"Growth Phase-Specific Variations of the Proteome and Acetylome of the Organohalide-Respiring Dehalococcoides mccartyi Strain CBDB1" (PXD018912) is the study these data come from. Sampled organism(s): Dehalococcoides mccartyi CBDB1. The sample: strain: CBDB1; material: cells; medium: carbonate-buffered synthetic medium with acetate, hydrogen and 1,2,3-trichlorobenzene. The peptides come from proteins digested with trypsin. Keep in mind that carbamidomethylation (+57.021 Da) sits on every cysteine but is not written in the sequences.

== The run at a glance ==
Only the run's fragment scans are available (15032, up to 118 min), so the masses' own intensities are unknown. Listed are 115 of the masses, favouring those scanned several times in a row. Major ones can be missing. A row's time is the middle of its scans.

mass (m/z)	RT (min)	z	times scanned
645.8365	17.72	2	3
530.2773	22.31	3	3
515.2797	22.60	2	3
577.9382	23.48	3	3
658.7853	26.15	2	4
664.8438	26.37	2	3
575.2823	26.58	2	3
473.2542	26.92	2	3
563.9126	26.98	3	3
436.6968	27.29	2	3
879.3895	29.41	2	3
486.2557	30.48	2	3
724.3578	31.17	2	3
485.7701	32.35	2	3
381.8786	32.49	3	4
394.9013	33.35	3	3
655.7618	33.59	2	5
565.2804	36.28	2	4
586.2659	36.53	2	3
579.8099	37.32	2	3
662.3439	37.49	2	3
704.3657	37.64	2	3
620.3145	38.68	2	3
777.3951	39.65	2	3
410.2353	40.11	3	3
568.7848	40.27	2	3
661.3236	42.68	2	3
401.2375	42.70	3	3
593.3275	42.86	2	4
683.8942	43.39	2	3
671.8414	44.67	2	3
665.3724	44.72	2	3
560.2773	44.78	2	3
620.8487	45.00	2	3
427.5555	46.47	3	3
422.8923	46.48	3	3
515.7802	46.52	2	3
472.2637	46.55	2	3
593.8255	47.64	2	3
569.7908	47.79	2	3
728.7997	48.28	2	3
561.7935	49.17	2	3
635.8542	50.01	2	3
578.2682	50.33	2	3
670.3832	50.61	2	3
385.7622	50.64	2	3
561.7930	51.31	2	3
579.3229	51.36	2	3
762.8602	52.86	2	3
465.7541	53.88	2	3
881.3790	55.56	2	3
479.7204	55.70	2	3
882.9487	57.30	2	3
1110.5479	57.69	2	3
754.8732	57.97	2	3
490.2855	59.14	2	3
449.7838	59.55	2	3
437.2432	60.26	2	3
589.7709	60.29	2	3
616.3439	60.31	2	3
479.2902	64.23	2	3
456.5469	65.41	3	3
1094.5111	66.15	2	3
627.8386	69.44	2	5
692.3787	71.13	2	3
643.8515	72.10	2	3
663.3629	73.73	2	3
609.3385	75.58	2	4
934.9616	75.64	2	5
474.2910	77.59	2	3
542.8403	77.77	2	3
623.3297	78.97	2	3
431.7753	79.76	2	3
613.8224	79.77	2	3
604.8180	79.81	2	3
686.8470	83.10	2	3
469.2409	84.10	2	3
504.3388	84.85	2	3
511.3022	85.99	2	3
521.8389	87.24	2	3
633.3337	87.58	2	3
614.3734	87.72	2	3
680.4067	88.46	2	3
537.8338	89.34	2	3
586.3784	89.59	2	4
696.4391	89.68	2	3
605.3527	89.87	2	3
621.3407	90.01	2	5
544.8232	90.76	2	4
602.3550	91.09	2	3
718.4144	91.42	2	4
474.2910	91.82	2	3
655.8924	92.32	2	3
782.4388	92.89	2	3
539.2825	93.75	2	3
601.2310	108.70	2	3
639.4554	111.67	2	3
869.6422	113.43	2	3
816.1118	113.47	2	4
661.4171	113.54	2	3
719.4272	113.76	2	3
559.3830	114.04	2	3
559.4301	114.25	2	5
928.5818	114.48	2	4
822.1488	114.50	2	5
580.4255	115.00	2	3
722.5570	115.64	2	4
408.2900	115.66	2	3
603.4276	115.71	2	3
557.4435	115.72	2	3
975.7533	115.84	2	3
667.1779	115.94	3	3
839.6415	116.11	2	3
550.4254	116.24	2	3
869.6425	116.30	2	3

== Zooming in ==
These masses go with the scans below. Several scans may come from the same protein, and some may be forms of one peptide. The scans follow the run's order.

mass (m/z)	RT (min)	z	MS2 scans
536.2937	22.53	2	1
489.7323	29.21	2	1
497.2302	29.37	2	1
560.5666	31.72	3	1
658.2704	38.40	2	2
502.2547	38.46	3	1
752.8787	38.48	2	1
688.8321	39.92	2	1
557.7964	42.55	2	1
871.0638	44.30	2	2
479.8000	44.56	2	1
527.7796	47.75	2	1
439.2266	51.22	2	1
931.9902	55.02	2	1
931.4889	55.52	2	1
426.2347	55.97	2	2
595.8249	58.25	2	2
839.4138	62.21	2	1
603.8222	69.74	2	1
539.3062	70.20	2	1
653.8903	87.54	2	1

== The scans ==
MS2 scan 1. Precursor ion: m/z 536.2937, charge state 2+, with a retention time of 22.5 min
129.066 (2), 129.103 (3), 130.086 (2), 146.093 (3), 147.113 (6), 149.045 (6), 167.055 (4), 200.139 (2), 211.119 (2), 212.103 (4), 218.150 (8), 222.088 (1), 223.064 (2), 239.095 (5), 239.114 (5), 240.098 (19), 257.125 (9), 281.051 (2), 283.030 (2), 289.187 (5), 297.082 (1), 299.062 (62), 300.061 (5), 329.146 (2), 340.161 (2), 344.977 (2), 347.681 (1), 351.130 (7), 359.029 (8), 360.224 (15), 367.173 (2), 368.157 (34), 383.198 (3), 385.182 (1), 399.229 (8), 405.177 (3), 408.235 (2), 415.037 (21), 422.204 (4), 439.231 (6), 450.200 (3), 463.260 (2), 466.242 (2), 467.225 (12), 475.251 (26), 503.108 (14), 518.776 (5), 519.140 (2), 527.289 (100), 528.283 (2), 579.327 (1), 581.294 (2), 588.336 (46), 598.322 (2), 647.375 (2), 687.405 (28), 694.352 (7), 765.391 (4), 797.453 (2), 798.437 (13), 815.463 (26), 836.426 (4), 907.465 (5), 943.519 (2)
Best candidate: QQQVIDAAAK [very strong, 99%]
Peak identities:
mz,ion
527.289,prec-H2O^2
588.336,y6
368.157,b3-NH3
687.405,y7
475.251,y5
815.463,y8
240.098,b2-NH3
360.224,y4
798.437,y8-NH3
467.225,b4-NH3
257.125,b2
218.150,y2
399.229,y8-H2O^2
694.352,b6-H2O
147.113,y1
239.114,b2-H2O
289.187,y3
907.465,b9-H2O
836.426,b8-H2O
765.391,b7-H2O
129.103,y1-H2O
130.086,y1-NH3
367.173,b3-H2O
797.453,y8-H2O
200.139,y2-H2O
466.242,b4-H2O
329.146,int(DAAA)
463.260,y9-H2O^2
943.519,y9
408.235,y8^2
385.182,b3
579.327,b5-H2O

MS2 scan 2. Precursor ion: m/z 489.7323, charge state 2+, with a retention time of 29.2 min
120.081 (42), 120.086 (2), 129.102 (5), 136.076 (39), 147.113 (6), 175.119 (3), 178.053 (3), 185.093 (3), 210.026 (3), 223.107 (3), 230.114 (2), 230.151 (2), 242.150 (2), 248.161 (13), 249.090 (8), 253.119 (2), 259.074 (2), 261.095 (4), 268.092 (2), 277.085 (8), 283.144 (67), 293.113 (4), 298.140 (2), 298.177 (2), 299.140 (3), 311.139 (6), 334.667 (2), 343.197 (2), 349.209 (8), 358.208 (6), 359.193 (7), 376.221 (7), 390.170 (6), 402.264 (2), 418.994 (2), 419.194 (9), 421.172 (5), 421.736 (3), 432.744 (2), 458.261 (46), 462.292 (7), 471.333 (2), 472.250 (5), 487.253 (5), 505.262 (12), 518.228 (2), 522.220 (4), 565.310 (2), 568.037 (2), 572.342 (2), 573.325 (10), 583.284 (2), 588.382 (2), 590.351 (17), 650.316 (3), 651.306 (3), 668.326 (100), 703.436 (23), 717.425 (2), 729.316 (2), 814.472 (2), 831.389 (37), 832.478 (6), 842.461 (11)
Best candidate: FYYEQTK [very strong, 99%]
Peak identities:
mz,ion
668.326,y5
283.144,a2
120.081,F immonium
136.076,Y immonium
831.389,y6
248.161,y2
505.262,y4
359.193,y3-NH3
376.221,y3
147.113,y1
311.139,b2
358.208,y3-H2O
421.172,int(YEQ)
487.253,y4-H2O
129.102,y1-H2O
522.220,int(YEQT)
293.113,int(YE)
650.316,y5-H2O
334.667,y5^2
230.151,y2-H2O
230.114,int(QT)
Likely interfering peptide: M[Oxidation]EIQITTK, charge 2, m/z 490.26; its peaks: b2 277.085, y3 349.209, b3 390.170, y4 462.292, b4 518.228, y5 590.351, y6 703.436, y7 832.478

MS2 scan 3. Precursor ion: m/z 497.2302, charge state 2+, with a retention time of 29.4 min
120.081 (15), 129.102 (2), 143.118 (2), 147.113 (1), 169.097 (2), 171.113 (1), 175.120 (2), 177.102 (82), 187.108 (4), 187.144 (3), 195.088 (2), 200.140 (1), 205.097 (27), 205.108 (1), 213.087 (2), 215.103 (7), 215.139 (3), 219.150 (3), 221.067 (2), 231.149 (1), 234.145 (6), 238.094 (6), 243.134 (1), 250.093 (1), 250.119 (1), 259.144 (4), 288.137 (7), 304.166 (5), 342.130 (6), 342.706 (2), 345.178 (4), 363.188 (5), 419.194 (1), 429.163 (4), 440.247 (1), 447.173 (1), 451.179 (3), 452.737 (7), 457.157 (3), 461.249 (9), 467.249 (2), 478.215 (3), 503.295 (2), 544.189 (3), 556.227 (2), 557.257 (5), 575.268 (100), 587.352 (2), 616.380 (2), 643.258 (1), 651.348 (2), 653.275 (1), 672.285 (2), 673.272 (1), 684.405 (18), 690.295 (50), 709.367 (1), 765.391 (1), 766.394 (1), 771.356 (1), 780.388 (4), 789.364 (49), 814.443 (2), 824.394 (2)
Best candidate: GFVDPDESK [very strong, 99%]
Peak identities:
mz,ion
575.268,y5
177.102,a2
690.295,y6
789.364,y7
205.097,b2
120.081,F immonium
288.137,y5^2
215.103,int(VD)
234.145,y2
342.130,int(PDE)
304.166,b3
557.257,y5-H2O
363.188,y3
345.178,y3-H2O
429.163,int(PDES)
187.108,int(VD-CO)
457.157,int(DPDE)
478.215,y4
672.285,y6-H2O
129.102,y1-H2O
213.087,int(DP)
771.356,y7-H2O
419.194,b4
147.113,y1
673.272,y6-NH3

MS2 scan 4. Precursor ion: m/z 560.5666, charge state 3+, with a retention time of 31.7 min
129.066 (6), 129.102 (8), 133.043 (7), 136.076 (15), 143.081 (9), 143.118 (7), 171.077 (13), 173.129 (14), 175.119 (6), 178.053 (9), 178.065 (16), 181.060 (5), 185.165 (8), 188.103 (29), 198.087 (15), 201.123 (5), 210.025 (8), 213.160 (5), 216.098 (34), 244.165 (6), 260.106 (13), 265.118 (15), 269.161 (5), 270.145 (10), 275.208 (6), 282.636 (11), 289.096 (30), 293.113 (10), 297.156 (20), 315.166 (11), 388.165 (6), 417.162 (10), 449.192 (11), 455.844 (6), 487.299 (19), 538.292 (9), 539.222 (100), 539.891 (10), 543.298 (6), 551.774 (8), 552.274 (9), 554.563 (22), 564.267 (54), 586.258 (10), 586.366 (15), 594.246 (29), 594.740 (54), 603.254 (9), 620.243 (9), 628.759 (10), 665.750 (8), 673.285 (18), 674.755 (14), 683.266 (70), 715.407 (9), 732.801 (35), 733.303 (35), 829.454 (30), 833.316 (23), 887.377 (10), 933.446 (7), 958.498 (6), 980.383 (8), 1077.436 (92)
Best candidate: NTVCQPFCSHCNR [very strong, 99%]
Peak identities:
mz,ion
539.222,y8^2
1077.436,y8
683.266,y10^2
594.740,y9-NH3^2
733.303,y11^2+i
732.801,y11^2
216.098,b2
289.096,int(CQ)
188.103,a2
594.246,y9-H2O^2
833.316,y6
554.563,prec-H2O^3
297.156,b3-H2O
673.285,y5
198.087,b2-H2O
173.129,int(TV-CO)
674.755,y10-NH3^2
260.106,int(VC)
315.166,b3
449.192,y3
417.162,y6^2
603.254,b5
980.383,y7
133.043,C(cam) immonium
455.844,y10^3
175.119,y1
388.165,int(VCQ)
201.123,int(TV)

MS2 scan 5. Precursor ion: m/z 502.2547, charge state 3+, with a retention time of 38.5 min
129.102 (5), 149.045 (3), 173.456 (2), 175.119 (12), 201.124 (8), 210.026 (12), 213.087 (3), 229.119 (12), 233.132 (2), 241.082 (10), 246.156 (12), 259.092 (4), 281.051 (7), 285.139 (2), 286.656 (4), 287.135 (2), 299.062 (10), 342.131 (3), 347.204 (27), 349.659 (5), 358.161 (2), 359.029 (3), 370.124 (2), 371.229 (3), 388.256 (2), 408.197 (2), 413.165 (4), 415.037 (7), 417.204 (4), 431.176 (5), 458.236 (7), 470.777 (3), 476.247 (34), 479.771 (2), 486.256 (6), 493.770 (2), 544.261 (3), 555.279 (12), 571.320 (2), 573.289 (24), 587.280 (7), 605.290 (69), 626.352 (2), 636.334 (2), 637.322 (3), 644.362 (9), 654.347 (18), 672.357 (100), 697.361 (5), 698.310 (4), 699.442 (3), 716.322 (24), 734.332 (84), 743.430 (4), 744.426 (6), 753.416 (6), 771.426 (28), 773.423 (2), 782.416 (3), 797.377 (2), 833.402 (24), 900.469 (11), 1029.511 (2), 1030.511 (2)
Best candidate: KLEDSVVEEETAR [very strong, 99%]
Peak identities:
mz,ion
672.357,b6
734.332,y6
605.290,y5
476.247,y4
771.426,b7
347.204,y3
716.322,y6-H2O
833.402,y7
573.289,b5
654.347,b6-H2O
246.156,y2
555.279,b5-H2O
175.119,y1
229.119,int(VE)
900.469,b8
241.082,int(EE-H2O)
644.362,a6
201.124,int(VE-CO)
458.236,y4-H2O
587.280,y5-H2O
753.416,b7-H2O
486.256,b4
431.176,int(EDSV)
259.092,int(EE)
417.204,y7^2
743.430,a7
371.229,b3
1030.511,b9+i
1029.511,b9
408.197,y7-H2O^2
358.161,int(LED)

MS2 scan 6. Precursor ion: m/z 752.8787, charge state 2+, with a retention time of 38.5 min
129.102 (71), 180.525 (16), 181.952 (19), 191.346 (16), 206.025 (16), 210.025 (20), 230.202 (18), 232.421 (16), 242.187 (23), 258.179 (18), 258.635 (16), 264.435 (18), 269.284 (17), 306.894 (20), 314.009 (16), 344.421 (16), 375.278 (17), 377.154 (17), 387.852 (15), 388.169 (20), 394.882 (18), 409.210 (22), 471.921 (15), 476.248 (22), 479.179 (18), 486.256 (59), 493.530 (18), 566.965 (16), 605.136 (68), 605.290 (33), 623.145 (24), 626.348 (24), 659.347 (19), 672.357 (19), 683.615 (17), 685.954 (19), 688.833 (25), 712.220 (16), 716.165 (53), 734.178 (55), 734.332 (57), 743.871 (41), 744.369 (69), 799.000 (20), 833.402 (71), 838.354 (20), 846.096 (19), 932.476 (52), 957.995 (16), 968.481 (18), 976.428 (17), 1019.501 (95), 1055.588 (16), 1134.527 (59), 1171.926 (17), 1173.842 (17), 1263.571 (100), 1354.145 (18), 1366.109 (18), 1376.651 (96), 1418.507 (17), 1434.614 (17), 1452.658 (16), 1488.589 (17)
Same neutral mass as scan 5, at another charge and at about the same time. Shared peaks include that scan's b4, b6, y4, y5, y6 and y7.
Best candidate: KLEDSVVEEETAR [very strong, 99%]
Peak identities:
mz,ion
1263.571,y11
1376.651,y12
1019.501,y9
833.402,y7
744.369,prec-NH3^2
486.256,b4
1134.527,y10
734.332,y6
932.476,y8
743.871,prec-H2O^2
605.290,y5
688.833,y12^2
242.187,b2
476.248,y4
672.357,b6

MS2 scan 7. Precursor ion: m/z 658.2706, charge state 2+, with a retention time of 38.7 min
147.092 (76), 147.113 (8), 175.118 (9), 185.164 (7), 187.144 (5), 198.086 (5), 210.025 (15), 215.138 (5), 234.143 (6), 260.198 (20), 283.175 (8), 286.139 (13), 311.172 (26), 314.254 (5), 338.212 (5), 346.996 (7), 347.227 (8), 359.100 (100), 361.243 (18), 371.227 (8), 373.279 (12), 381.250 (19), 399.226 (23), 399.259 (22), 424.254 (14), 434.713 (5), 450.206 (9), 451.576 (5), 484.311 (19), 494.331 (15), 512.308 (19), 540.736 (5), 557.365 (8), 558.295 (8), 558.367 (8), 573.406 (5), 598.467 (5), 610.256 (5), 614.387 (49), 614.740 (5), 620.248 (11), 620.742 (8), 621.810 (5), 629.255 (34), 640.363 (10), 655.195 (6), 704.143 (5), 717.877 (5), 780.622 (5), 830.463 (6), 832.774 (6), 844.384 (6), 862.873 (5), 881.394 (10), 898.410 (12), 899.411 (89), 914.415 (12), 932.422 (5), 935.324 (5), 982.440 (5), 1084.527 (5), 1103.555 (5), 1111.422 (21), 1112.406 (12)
Best candidate: not identified

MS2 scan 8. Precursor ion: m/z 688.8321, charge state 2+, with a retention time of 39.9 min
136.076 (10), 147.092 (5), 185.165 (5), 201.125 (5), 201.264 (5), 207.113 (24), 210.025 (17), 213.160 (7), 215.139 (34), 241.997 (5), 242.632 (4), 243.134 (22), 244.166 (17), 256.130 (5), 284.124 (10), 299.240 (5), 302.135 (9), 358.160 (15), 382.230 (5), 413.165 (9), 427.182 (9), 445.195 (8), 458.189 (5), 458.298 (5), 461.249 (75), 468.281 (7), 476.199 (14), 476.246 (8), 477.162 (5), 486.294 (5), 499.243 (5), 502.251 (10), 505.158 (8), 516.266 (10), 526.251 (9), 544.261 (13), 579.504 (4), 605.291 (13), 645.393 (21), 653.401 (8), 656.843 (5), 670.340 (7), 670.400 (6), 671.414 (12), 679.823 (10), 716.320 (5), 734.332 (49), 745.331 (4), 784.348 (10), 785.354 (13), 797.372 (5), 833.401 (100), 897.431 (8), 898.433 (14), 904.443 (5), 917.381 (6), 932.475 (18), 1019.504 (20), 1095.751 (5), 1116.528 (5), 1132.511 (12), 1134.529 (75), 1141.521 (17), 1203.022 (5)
Relative to scan 5, this peptide measures about 128.09 Da lighter. Shared peaks include scan 5's y4, y5, y6 and y7. Shifted by that mass: that scan's b3 to 243.134 (b2 here), b4 to 358.160 (b3 here), b5 to 445.195 (b4 here), b6 to 544.261 (b5 here).
Best candidate: LEDSVVEEETAR [very strong, 99%]
Peak identities:
mz,ion
833.401,y7
1134.529,y10
734.332,y6
215.139,a2
243.134,b2
1019.504,y9
932.475,y8
358.160,b3
605.291,y5
544.261,b5
516.266,a5
679.823,prec-H2O^2
284.124,int(DSV-H2O)
526.251,b5-H2O
427.182,b4-H2O
302.135,int(DSV)
445.195,b4
476.246,y4
716.320,y6-H2O
1116.528,y10-H2O

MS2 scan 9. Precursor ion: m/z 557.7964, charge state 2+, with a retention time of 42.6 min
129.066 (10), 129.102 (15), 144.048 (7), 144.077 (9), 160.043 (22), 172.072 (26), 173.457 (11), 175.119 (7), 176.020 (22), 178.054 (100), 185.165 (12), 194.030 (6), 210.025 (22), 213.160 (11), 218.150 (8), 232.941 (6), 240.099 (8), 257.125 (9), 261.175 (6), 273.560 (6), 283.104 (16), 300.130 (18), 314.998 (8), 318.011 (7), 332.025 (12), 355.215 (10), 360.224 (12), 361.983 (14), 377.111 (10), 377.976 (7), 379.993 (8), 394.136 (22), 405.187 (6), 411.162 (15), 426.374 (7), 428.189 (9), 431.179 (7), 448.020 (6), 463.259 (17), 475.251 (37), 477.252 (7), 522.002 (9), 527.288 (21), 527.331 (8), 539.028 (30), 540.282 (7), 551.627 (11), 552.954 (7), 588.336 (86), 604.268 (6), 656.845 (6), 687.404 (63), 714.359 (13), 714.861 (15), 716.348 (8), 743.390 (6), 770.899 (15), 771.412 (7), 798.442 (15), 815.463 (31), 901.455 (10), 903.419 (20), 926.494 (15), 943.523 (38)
Against scan 1, this peptide measures about 43.01 Da heavier. The peaks in common include that scan's y2, y4, y5, y6, y7, y8 and y9. Shifted by that mass: that scan's b2 to 300.130, b3 to 428.189.
Best candidate: [Carbamyl]-QQQVIDAAAK [strong, 85%]
Peak identities:
mz,ion
588.336,y6
687.404,y7
943.523,y9
475.251,y5
815.463,y8
172.072,b1
300.130,b2
463.259,y9-H2O^2
283.104,b2-NH3
798.442,y8-NH3
926.494,y9-NH3
411.162,b3-NH3
129.102,y1-H2O
185.165,int(VI-CO)
360.224,y4
213.160,int(VI)
144.077,a1
428.189,b3
257.125,int(QQ)
218.150,y2

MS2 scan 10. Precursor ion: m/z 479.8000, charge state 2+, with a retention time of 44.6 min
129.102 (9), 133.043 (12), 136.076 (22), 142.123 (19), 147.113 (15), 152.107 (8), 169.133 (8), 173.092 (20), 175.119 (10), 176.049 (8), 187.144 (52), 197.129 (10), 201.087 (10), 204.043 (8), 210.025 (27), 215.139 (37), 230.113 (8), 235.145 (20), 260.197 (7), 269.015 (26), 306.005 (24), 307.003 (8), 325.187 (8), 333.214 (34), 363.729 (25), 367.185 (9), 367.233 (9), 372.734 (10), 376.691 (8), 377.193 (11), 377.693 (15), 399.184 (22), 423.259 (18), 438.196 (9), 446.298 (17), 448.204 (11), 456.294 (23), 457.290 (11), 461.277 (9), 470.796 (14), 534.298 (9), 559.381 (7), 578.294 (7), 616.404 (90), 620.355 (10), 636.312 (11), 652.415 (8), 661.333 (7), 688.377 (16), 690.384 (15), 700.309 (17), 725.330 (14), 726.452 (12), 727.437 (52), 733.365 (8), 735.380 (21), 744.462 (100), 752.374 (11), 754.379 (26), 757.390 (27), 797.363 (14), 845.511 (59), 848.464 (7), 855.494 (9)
Best candidate: LTQGLISVK [very strong, 99%]
Peak identities:
mz,ion
744.462,y7
616.404,y6
845.511,y8
727.437,y7-NH3
187.144,a2
215.139,b2
333.214,y3
363.729,y7-H2O^2
423.259,y8^2
446.298,y4
147.113,y1
470.796,prec-H2O^2
726.452,y7-H2O
372.734,y7^2
197.129,b2-H2O
129.102,y1-H2O
325.187,b3-H2O
230.113,int(TQ)
559.381,y5

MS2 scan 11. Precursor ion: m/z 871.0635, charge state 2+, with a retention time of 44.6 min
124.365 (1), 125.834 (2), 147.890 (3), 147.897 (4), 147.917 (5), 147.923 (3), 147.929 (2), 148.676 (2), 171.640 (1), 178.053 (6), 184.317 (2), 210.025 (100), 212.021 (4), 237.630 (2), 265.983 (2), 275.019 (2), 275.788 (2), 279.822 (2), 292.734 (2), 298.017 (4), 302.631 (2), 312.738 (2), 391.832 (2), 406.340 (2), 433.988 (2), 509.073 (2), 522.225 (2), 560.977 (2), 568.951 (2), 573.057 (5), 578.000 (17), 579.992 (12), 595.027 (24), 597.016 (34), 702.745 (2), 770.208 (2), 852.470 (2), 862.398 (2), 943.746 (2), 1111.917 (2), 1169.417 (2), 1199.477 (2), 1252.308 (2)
Best candidate: no confident match

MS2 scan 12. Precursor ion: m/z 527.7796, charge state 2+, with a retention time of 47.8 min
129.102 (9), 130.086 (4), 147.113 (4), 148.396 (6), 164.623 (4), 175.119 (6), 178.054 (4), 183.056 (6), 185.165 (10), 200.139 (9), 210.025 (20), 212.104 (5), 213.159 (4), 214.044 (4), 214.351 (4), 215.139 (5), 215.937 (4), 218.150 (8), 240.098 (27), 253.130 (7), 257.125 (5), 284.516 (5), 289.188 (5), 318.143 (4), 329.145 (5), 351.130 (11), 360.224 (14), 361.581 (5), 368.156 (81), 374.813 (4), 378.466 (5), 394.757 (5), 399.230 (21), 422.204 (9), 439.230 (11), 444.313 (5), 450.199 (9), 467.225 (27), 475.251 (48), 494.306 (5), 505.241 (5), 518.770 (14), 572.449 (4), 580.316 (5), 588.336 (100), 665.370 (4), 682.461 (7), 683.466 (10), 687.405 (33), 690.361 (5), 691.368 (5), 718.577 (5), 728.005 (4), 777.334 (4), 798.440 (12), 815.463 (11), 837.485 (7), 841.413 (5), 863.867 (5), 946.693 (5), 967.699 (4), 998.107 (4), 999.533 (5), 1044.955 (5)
Relative to scan 1, this peptide measures about 17.03 Da lighter. Shared peaks include that scan's y1, y2, y3, y4, y5, y6, y7 and y8. Moved by the same mass: that scan's b2 to 240.098, b3 to 368.156.
Best candidate: [Gln->pyro-Glu]-QQQVIDAAAK [very strong, 99%]
Peak identities:
mz,ion
588.336,y6
368.156,b3
475.251,y5
687.405,y7
240.098,b2
467.225,b4
399.230,y8-H2O^2
518.770,prec-H2O^2
360.224,y4
798.440,y8-NH3
815.463,y8
351.130,b3-NH3
439.230,a4
185.165,int(VI-CO)
129.102,y1-H2O
200.139,y2-H2O
450.199,b4-NH3
218.150,y2
257.125,int(QQ)
289.188,y3
212.104,a2
329.145,int(DAAA)
147.113,y1
130.086,y1-NH3
213.159,int(VI)

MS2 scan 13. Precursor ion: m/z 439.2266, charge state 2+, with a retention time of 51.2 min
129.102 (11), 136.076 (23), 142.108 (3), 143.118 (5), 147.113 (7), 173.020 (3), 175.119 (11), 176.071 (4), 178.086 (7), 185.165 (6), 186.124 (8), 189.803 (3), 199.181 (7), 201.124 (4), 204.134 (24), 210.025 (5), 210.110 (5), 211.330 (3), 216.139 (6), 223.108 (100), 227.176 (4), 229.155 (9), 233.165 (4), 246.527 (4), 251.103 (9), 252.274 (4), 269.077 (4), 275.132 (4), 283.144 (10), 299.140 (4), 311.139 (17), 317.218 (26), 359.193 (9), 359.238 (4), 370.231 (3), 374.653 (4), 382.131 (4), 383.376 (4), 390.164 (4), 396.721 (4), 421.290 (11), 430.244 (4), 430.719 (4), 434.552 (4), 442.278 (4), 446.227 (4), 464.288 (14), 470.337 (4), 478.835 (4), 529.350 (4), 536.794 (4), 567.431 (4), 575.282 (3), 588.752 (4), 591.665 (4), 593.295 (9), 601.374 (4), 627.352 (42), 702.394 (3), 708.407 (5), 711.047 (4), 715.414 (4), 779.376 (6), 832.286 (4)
Best candidate: SYYFIGK [strong, 95%]
Peak identities:
mz,ion
223.108,a2
627.352,y5
317.218,y3
204.134,y2
136.076,Y immonium
311.139,int(YF)
464.288,y4
129.102,y1-H2O
283.144,int(YF-CO)
251.103,b2
186.124,y2-H2O
147.113,y1
Likely interfering peptide: VWFSPDK, charge 2, m/z 439.72; its peaks: y3 359.193, y4 446.227, y5 593.295, y6 779.376

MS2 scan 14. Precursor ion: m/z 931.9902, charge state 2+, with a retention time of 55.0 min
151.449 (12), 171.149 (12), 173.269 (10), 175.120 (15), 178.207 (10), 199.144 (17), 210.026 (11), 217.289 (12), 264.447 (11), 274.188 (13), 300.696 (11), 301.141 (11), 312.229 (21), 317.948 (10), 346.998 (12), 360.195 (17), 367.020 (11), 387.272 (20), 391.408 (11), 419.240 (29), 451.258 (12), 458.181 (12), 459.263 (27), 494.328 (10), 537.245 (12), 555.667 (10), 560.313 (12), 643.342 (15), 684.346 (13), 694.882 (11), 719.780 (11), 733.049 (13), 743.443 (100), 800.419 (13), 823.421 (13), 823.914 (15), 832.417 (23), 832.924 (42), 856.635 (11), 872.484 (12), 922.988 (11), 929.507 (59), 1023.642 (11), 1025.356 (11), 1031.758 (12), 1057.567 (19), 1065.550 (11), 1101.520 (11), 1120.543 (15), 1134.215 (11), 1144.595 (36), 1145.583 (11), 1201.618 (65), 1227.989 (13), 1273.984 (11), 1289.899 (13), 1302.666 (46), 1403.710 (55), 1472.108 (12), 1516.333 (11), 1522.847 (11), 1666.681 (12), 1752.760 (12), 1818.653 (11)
Best candidate: VVLM[Oxidation]TTGSQGEPTSALVR as its M+1 isotope [very strong, 99%]
Peak identities:
mz,ion
743.443,y7
1201.618,y12
929.507,y9
1403.710,y14
1302.666,y13
832.924,y16^2+i
1144.595,y11
459.263,b4
832.417,y16^2
312.229,b3
387.272,y3
1057.567,y10
199.144,b2
360.195,int(VLM[Oxidation])
175.120,y1
643.342,b6-H2O
823.914,y16-NH3^2
800.419,y16-CH4SO^2
274.188,y2
823.421,y16-H2O^2
872.484,y8
171.149,a2
560.313,b5
1101.520,b11-H2O

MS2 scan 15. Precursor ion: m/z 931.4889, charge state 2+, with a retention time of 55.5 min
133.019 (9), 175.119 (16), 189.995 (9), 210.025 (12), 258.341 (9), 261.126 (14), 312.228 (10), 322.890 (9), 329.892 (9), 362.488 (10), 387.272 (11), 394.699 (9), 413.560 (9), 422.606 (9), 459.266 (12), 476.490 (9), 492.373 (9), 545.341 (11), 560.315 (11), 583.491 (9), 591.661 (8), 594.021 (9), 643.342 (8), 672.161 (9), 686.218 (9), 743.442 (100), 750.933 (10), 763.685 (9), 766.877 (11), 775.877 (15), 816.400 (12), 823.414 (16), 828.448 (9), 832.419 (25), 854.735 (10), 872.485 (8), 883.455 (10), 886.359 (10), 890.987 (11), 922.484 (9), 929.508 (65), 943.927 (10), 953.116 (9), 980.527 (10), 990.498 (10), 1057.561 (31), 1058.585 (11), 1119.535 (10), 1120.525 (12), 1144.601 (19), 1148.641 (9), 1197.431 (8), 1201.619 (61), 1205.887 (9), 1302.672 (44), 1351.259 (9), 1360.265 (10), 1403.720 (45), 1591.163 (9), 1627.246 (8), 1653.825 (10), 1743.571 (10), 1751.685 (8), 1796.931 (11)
Best candidate: VVLM[Oxidation]TTGSQGEPTSALVR [very strong, 99%]
Peak identities:
mz,ion
743.442,y7
929.508,y9
1201.619,y12
1403.720,y14
1302.672,y13
1057.561,y10
832.419,y16^2
1144.601,y11
175.119,y1
823.414,y16-H2O^2
775.877,y15^2
261.126,int(LM[Oxidation])
459.266,b4
766.877,y15-H2O^2
545.341,y5
560.315,b5
387.272,y3
990.498,b10
312.228,b3
1119.535,b11
922.484,prec-H2O^2
643.342,b6-H2O
872.485,y8

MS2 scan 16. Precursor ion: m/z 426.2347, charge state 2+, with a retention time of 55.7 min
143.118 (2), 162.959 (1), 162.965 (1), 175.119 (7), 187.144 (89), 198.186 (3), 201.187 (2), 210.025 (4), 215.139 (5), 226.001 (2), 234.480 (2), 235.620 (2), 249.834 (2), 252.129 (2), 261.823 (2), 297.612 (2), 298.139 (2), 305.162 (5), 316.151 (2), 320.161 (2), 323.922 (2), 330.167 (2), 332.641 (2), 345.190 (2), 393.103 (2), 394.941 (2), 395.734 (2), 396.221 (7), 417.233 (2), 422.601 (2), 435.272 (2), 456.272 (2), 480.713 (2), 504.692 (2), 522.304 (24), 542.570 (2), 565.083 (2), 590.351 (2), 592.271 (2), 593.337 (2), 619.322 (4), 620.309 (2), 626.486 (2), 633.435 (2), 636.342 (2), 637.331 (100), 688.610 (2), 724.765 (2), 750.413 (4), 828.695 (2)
Best candidate: TIDSLFR [very strong, 99%]
Peak identities:
mz,ion
637.331,y5
187.144,a2
522.304,y4
175.119,y1
215.139,b2
305.162,y2-NH3
750.413,y6
619.322,y5-H2O
316.151,int(IDS)
330.167,b3
298.139,int(IDS-H2O)
417.233,prec-H2O^2
620.309,y5-NH3
435.272,y3

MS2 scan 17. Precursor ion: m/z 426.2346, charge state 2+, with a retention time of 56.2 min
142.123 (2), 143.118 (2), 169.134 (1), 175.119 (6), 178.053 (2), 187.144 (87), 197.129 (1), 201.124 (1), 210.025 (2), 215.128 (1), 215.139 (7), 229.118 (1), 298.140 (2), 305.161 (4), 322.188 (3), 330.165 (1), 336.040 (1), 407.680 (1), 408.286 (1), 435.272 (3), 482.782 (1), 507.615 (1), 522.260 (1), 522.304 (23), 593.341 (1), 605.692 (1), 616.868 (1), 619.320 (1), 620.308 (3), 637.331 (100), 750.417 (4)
The same precursor as scan 16. Shared peaks include scan 16's b2, b3, y1, y3, y4, y5 and y6.
Best candidate: TIDSLFR [very strong, 99%]
Peak identities:
mz,ion
637.331,y5
187.144,a2
522.304,y4
215.139,b2
175.119,y1
305.161,y2-NH3
750.417,y6
322.188,y2
435.272,y3
620.308,y5-NH3
201.124,int(SL)
619.320,y5-H2O
229.118,int(ID)
330.165,b3
197.129,b2-H2O

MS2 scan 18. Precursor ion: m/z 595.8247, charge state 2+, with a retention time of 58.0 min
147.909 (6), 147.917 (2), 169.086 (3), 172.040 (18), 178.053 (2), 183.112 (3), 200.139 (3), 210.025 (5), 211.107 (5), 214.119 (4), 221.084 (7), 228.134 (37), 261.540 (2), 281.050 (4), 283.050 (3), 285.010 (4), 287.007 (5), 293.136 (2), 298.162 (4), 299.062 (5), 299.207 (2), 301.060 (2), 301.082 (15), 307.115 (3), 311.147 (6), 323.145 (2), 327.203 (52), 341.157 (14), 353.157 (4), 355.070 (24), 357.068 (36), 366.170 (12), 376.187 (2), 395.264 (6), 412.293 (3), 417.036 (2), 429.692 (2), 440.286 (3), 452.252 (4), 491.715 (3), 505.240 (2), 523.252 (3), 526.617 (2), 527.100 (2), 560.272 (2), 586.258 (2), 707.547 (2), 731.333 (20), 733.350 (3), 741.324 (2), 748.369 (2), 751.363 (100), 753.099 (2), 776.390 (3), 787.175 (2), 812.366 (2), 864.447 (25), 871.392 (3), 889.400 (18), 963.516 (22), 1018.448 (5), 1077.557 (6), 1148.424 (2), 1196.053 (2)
Best candidate: INVIPSDGTFK [very strong, 99%]
Peak identities:
mz,ion
751.363,y7
327.203,b3
228.134,b2
864.447,y8
963.516,y9
1077.557,y10
211.107,b2-NH3
452.252,y4
214.119,int(NV)
200.139,a2
733.350,y7-H2O
412.293,a4
440.286,b4
376.187,y7^2
299.207,a3

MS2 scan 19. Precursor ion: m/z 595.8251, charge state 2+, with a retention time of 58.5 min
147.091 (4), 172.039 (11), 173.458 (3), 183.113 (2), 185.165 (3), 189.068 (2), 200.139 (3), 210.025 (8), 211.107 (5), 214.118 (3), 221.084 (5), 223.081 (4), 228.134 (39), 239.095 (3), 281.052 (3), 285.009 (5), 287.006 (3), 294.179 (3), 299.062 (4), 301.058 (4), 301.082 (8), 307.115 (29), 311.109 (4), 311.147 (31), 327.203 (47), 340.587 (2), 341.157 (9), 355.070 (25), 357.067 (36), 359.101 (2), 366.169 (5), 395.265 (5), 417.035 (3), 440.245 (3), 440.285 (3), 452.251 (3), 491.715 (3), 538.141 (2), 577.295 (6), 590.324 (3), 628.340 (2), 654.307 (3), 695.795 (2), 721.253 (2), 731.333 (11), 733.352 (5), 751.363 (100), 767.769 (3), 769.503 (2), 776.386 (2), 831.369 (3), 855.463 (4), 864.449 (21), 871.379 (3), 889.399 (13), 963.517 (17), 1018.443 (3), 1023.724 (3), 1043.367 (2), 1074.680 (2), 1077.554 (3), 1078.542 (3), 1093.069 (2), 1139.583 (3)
The same precursor as scan 18. Recurring here: that scan's b2, b3, b4, y4, y7, y8, y9 and y10.
Best candidate: INVIPSDGTFK [very strong, 99%]
Peak identities:
mz,ion
751.363,y7
327.203,b3
228.134,b2
864.449,y8
963.517,y9
211.107,b2-NH3
733.352,y7-H2O
440.285,b4
1077.554,y10
214.118,int(NV)
452.251,y4
654.307,y6
200.139,a2
294.179,y2

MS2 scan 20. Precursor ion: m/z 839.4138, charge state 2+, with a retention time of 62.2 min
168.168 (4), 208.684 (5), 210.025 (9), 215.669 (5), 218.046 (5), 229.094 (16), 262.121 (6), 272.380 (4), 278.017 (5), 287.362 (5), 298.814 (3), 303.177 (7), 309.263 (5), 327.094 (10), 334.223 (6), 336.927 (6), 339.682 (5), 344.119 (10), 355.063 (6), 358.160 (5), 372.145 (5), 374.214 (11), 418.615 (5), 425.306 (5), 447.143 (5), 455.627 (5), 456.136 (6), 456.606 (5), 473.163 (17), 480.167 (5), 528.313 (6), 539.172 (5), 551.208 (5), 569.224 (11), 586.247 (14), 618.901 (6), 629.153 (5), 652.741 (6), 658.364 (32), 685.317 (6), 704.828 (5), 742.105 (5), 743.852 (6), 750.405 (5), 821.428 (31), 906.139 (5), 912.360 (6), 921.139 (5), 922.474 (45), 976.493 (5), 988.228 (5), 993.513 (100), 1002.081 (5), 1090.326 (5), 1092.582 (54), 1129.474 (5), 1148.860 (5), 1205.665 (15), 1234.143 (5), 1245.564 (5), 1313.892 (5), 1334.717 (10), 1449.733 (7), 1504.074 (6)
Best candidate: NNDELVATYGNLAQR [very strong, 99%]
Peak identities:
mz,ion
993.513,y9
1092.582,y10
922.474,y8
658.364,y6
821.428,y7
473.163,b4
229.094,b2
1205.665,y11
586.247,b5
569.224,b5-NH3
374.214,y3
327.094,b3-NH3
1334.717,y12
344.119,b3
1449.733,y13
303.177,y2
456.136,b4-NH3
685.317,b6
976.493,y9-NH3
358.160,int(DEL)

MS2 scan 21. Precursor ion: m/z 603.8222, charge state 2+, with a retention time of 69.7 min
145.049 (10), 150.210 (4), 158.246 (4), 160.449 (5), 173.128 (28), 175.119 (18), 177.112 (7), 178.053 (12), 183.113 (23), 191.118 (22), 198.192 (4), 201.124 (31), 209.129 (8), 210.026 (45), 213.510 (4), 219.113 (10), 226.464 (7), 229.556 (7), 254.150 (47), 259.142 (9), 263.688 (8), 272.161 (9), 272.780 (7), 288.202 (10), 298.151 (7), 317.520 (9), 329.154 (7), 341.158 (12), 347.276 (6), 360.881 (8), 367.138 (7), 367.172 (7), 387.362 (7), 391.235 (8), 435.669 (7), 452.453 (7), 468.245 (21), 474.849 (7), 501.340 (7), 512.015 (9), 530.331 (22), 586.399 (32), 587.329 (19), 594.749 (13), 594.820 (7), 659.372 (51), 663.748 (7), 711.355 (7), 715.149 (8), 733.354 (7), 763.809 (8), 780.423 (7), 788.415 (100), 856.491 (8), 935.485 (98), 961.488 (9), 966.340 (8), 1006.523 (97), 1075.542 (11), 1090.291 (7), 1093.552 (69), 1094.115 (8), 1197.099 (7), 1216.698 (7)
Best candidate: LSAFEEELIR [very strong, 99%]
Peak identities:
mz,ion
788.415,y6
935.485,y7
1006.523,y8
1093.552,y9
659.372,y5
254.150,b3-H2O
201.124,b2
173.128,a2
183.113,b2-H2O
530.331,y4
191.118,int(AF-CO)
468.245,y7^2
175.119,y1
1075.542,y9-H2O
288.202,y2
219.113,int(AF)
272.161,b3
594.820,prec-H2O^2

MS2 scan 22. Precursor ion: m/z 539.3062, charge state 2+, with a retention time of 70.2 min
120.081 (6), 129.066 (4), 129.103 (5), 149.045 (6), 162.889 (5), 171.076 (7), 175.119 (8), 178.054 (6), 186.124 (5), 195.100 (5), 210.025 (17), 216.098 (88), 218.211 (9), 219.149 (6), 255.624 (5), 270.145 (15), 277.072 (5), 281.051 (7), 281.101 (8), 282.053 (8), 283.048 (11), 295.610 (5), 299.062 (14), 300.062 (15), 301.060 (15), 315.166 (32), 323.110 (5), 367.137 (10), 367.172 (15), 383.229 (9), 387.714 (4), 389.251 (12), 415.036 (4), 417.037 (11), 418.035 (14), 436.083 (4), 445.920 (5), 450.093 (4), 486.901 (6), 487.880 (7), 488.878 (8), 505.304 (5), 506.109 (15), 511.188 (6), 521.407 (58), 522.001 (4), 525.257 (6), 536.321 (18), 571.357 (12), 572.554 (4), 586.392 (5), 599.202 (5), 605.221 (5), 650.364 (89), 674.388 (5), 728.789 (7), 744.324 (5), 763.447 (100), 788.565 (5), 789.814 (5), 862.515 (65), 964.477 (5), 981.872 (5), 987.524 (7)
Best candidate: TNVLNFTLR [very strong, 99%]
Peak identities:
mz,ion
763.447,y6
650.364,y5
216.098,b2
862.515,y7
315.166,b3
536.321,y4
389.251,y3
175.119,y1
120.081,F immonium

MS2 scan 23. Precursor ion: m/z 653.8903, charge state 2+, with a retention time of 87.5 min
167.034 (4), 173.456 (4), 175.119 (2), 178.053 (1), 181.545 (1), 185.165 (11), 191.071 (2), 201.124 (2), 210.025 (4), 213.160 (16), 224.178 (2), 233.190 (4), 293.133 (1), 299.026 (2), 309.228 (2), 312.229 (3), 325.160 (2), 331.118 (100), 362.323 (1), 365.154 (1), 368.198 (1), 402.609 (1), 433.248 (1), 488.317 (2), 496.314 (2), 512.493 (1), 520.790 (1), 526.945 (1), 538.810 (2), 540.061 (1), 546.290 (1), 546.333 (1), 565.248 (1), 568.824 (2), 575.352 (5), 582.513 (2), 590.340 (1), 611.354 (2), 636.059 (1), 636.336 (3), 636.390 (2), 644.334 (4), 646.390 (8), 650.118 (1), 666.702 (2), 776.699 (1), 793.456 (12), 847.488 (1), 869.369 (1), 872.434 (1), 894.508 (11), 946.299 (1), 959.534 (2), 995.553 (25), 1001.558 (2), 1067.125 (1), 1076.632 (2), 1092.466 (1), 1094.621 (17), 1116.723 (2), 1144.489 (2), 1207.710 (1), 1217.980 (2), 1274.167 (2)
Best candidate: VLVTTFASLISR [very strong, 99%]
Peak identities:
mz,ion
995.553,y9
1094.621,y10
213.160,b2
793.456,y7
185.165,a2
894.508,y8
646.390,y6
575.352,y5
312.229,b3
538.810,y10-H2O^2
496.314,b5-H2O
488.317,y4
175.119,y1
1207.710,y11

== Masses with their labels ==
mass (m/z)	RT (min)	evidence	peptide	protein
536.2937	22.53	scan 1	QQQVIDAAAK	rnj
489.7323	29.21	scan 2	FYYEQTK	rnj
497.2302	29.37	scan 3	GFVDPDESK	rnj
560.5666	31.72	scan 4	NTVCQPFCSHCNR	metG
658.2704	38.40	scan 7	unassigned	-
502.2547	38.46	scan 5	KLEDSVVEEETAR	metG
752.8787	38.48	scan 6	KLEDSVVEEETAR	metG
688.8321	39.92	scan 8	LEDSVVEEETAR	metG
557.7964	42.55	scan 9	[Carbamyl]-QQQVIDAAAK	rnj
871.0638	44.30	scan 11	unassigned	-
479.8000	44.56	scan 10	LTQGLISVK	rnj
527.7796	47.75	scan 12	[Gln->pyro-Glu]-QQQVIDAAAK	rnj
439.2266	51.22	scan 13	SYYFIGK	metG
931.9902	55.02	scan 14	VVLM[Oxidation]TTGSQGEPTSALVR as its M+1 isotope	rnj
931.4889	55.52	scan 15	VVLM[Oxidation]TTGSQGEPTSALVR	rnj
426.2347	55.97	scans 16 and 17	TIDSLFR	rnj
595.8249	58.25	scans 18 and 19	INVIPSDGTFK	rnj
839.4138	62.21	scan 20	NNDELVATYGNLAQR	metG
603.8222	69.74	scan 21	LSAFEEELIR	metG
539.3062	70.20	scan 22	TNVLNFTLR	metG
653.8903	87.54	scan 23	VLVTTFASLISR	rnj

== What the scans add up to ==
- Scans 1, 2, 3, 9, 10, 12, 14, 15, 16, 17, 18, 19 and 23: 8 peptides of Ribonuclease J (rnj, A0A916NUC2). These scans cover residues 96-104, 116-126, 224-245, 291-308, 342-348, 488-496 and 533-539 of its 551 residues.
- Scans 4, 5, 6, 8, 13, 20, 21 and 22: 7 peptides of Methionine--tRNA ligase (metG, Q3ZZB2). These scans cover residues 121-133, 193-202, 212-220, 288-294, 380-394 and 538-550 of its 553 residues.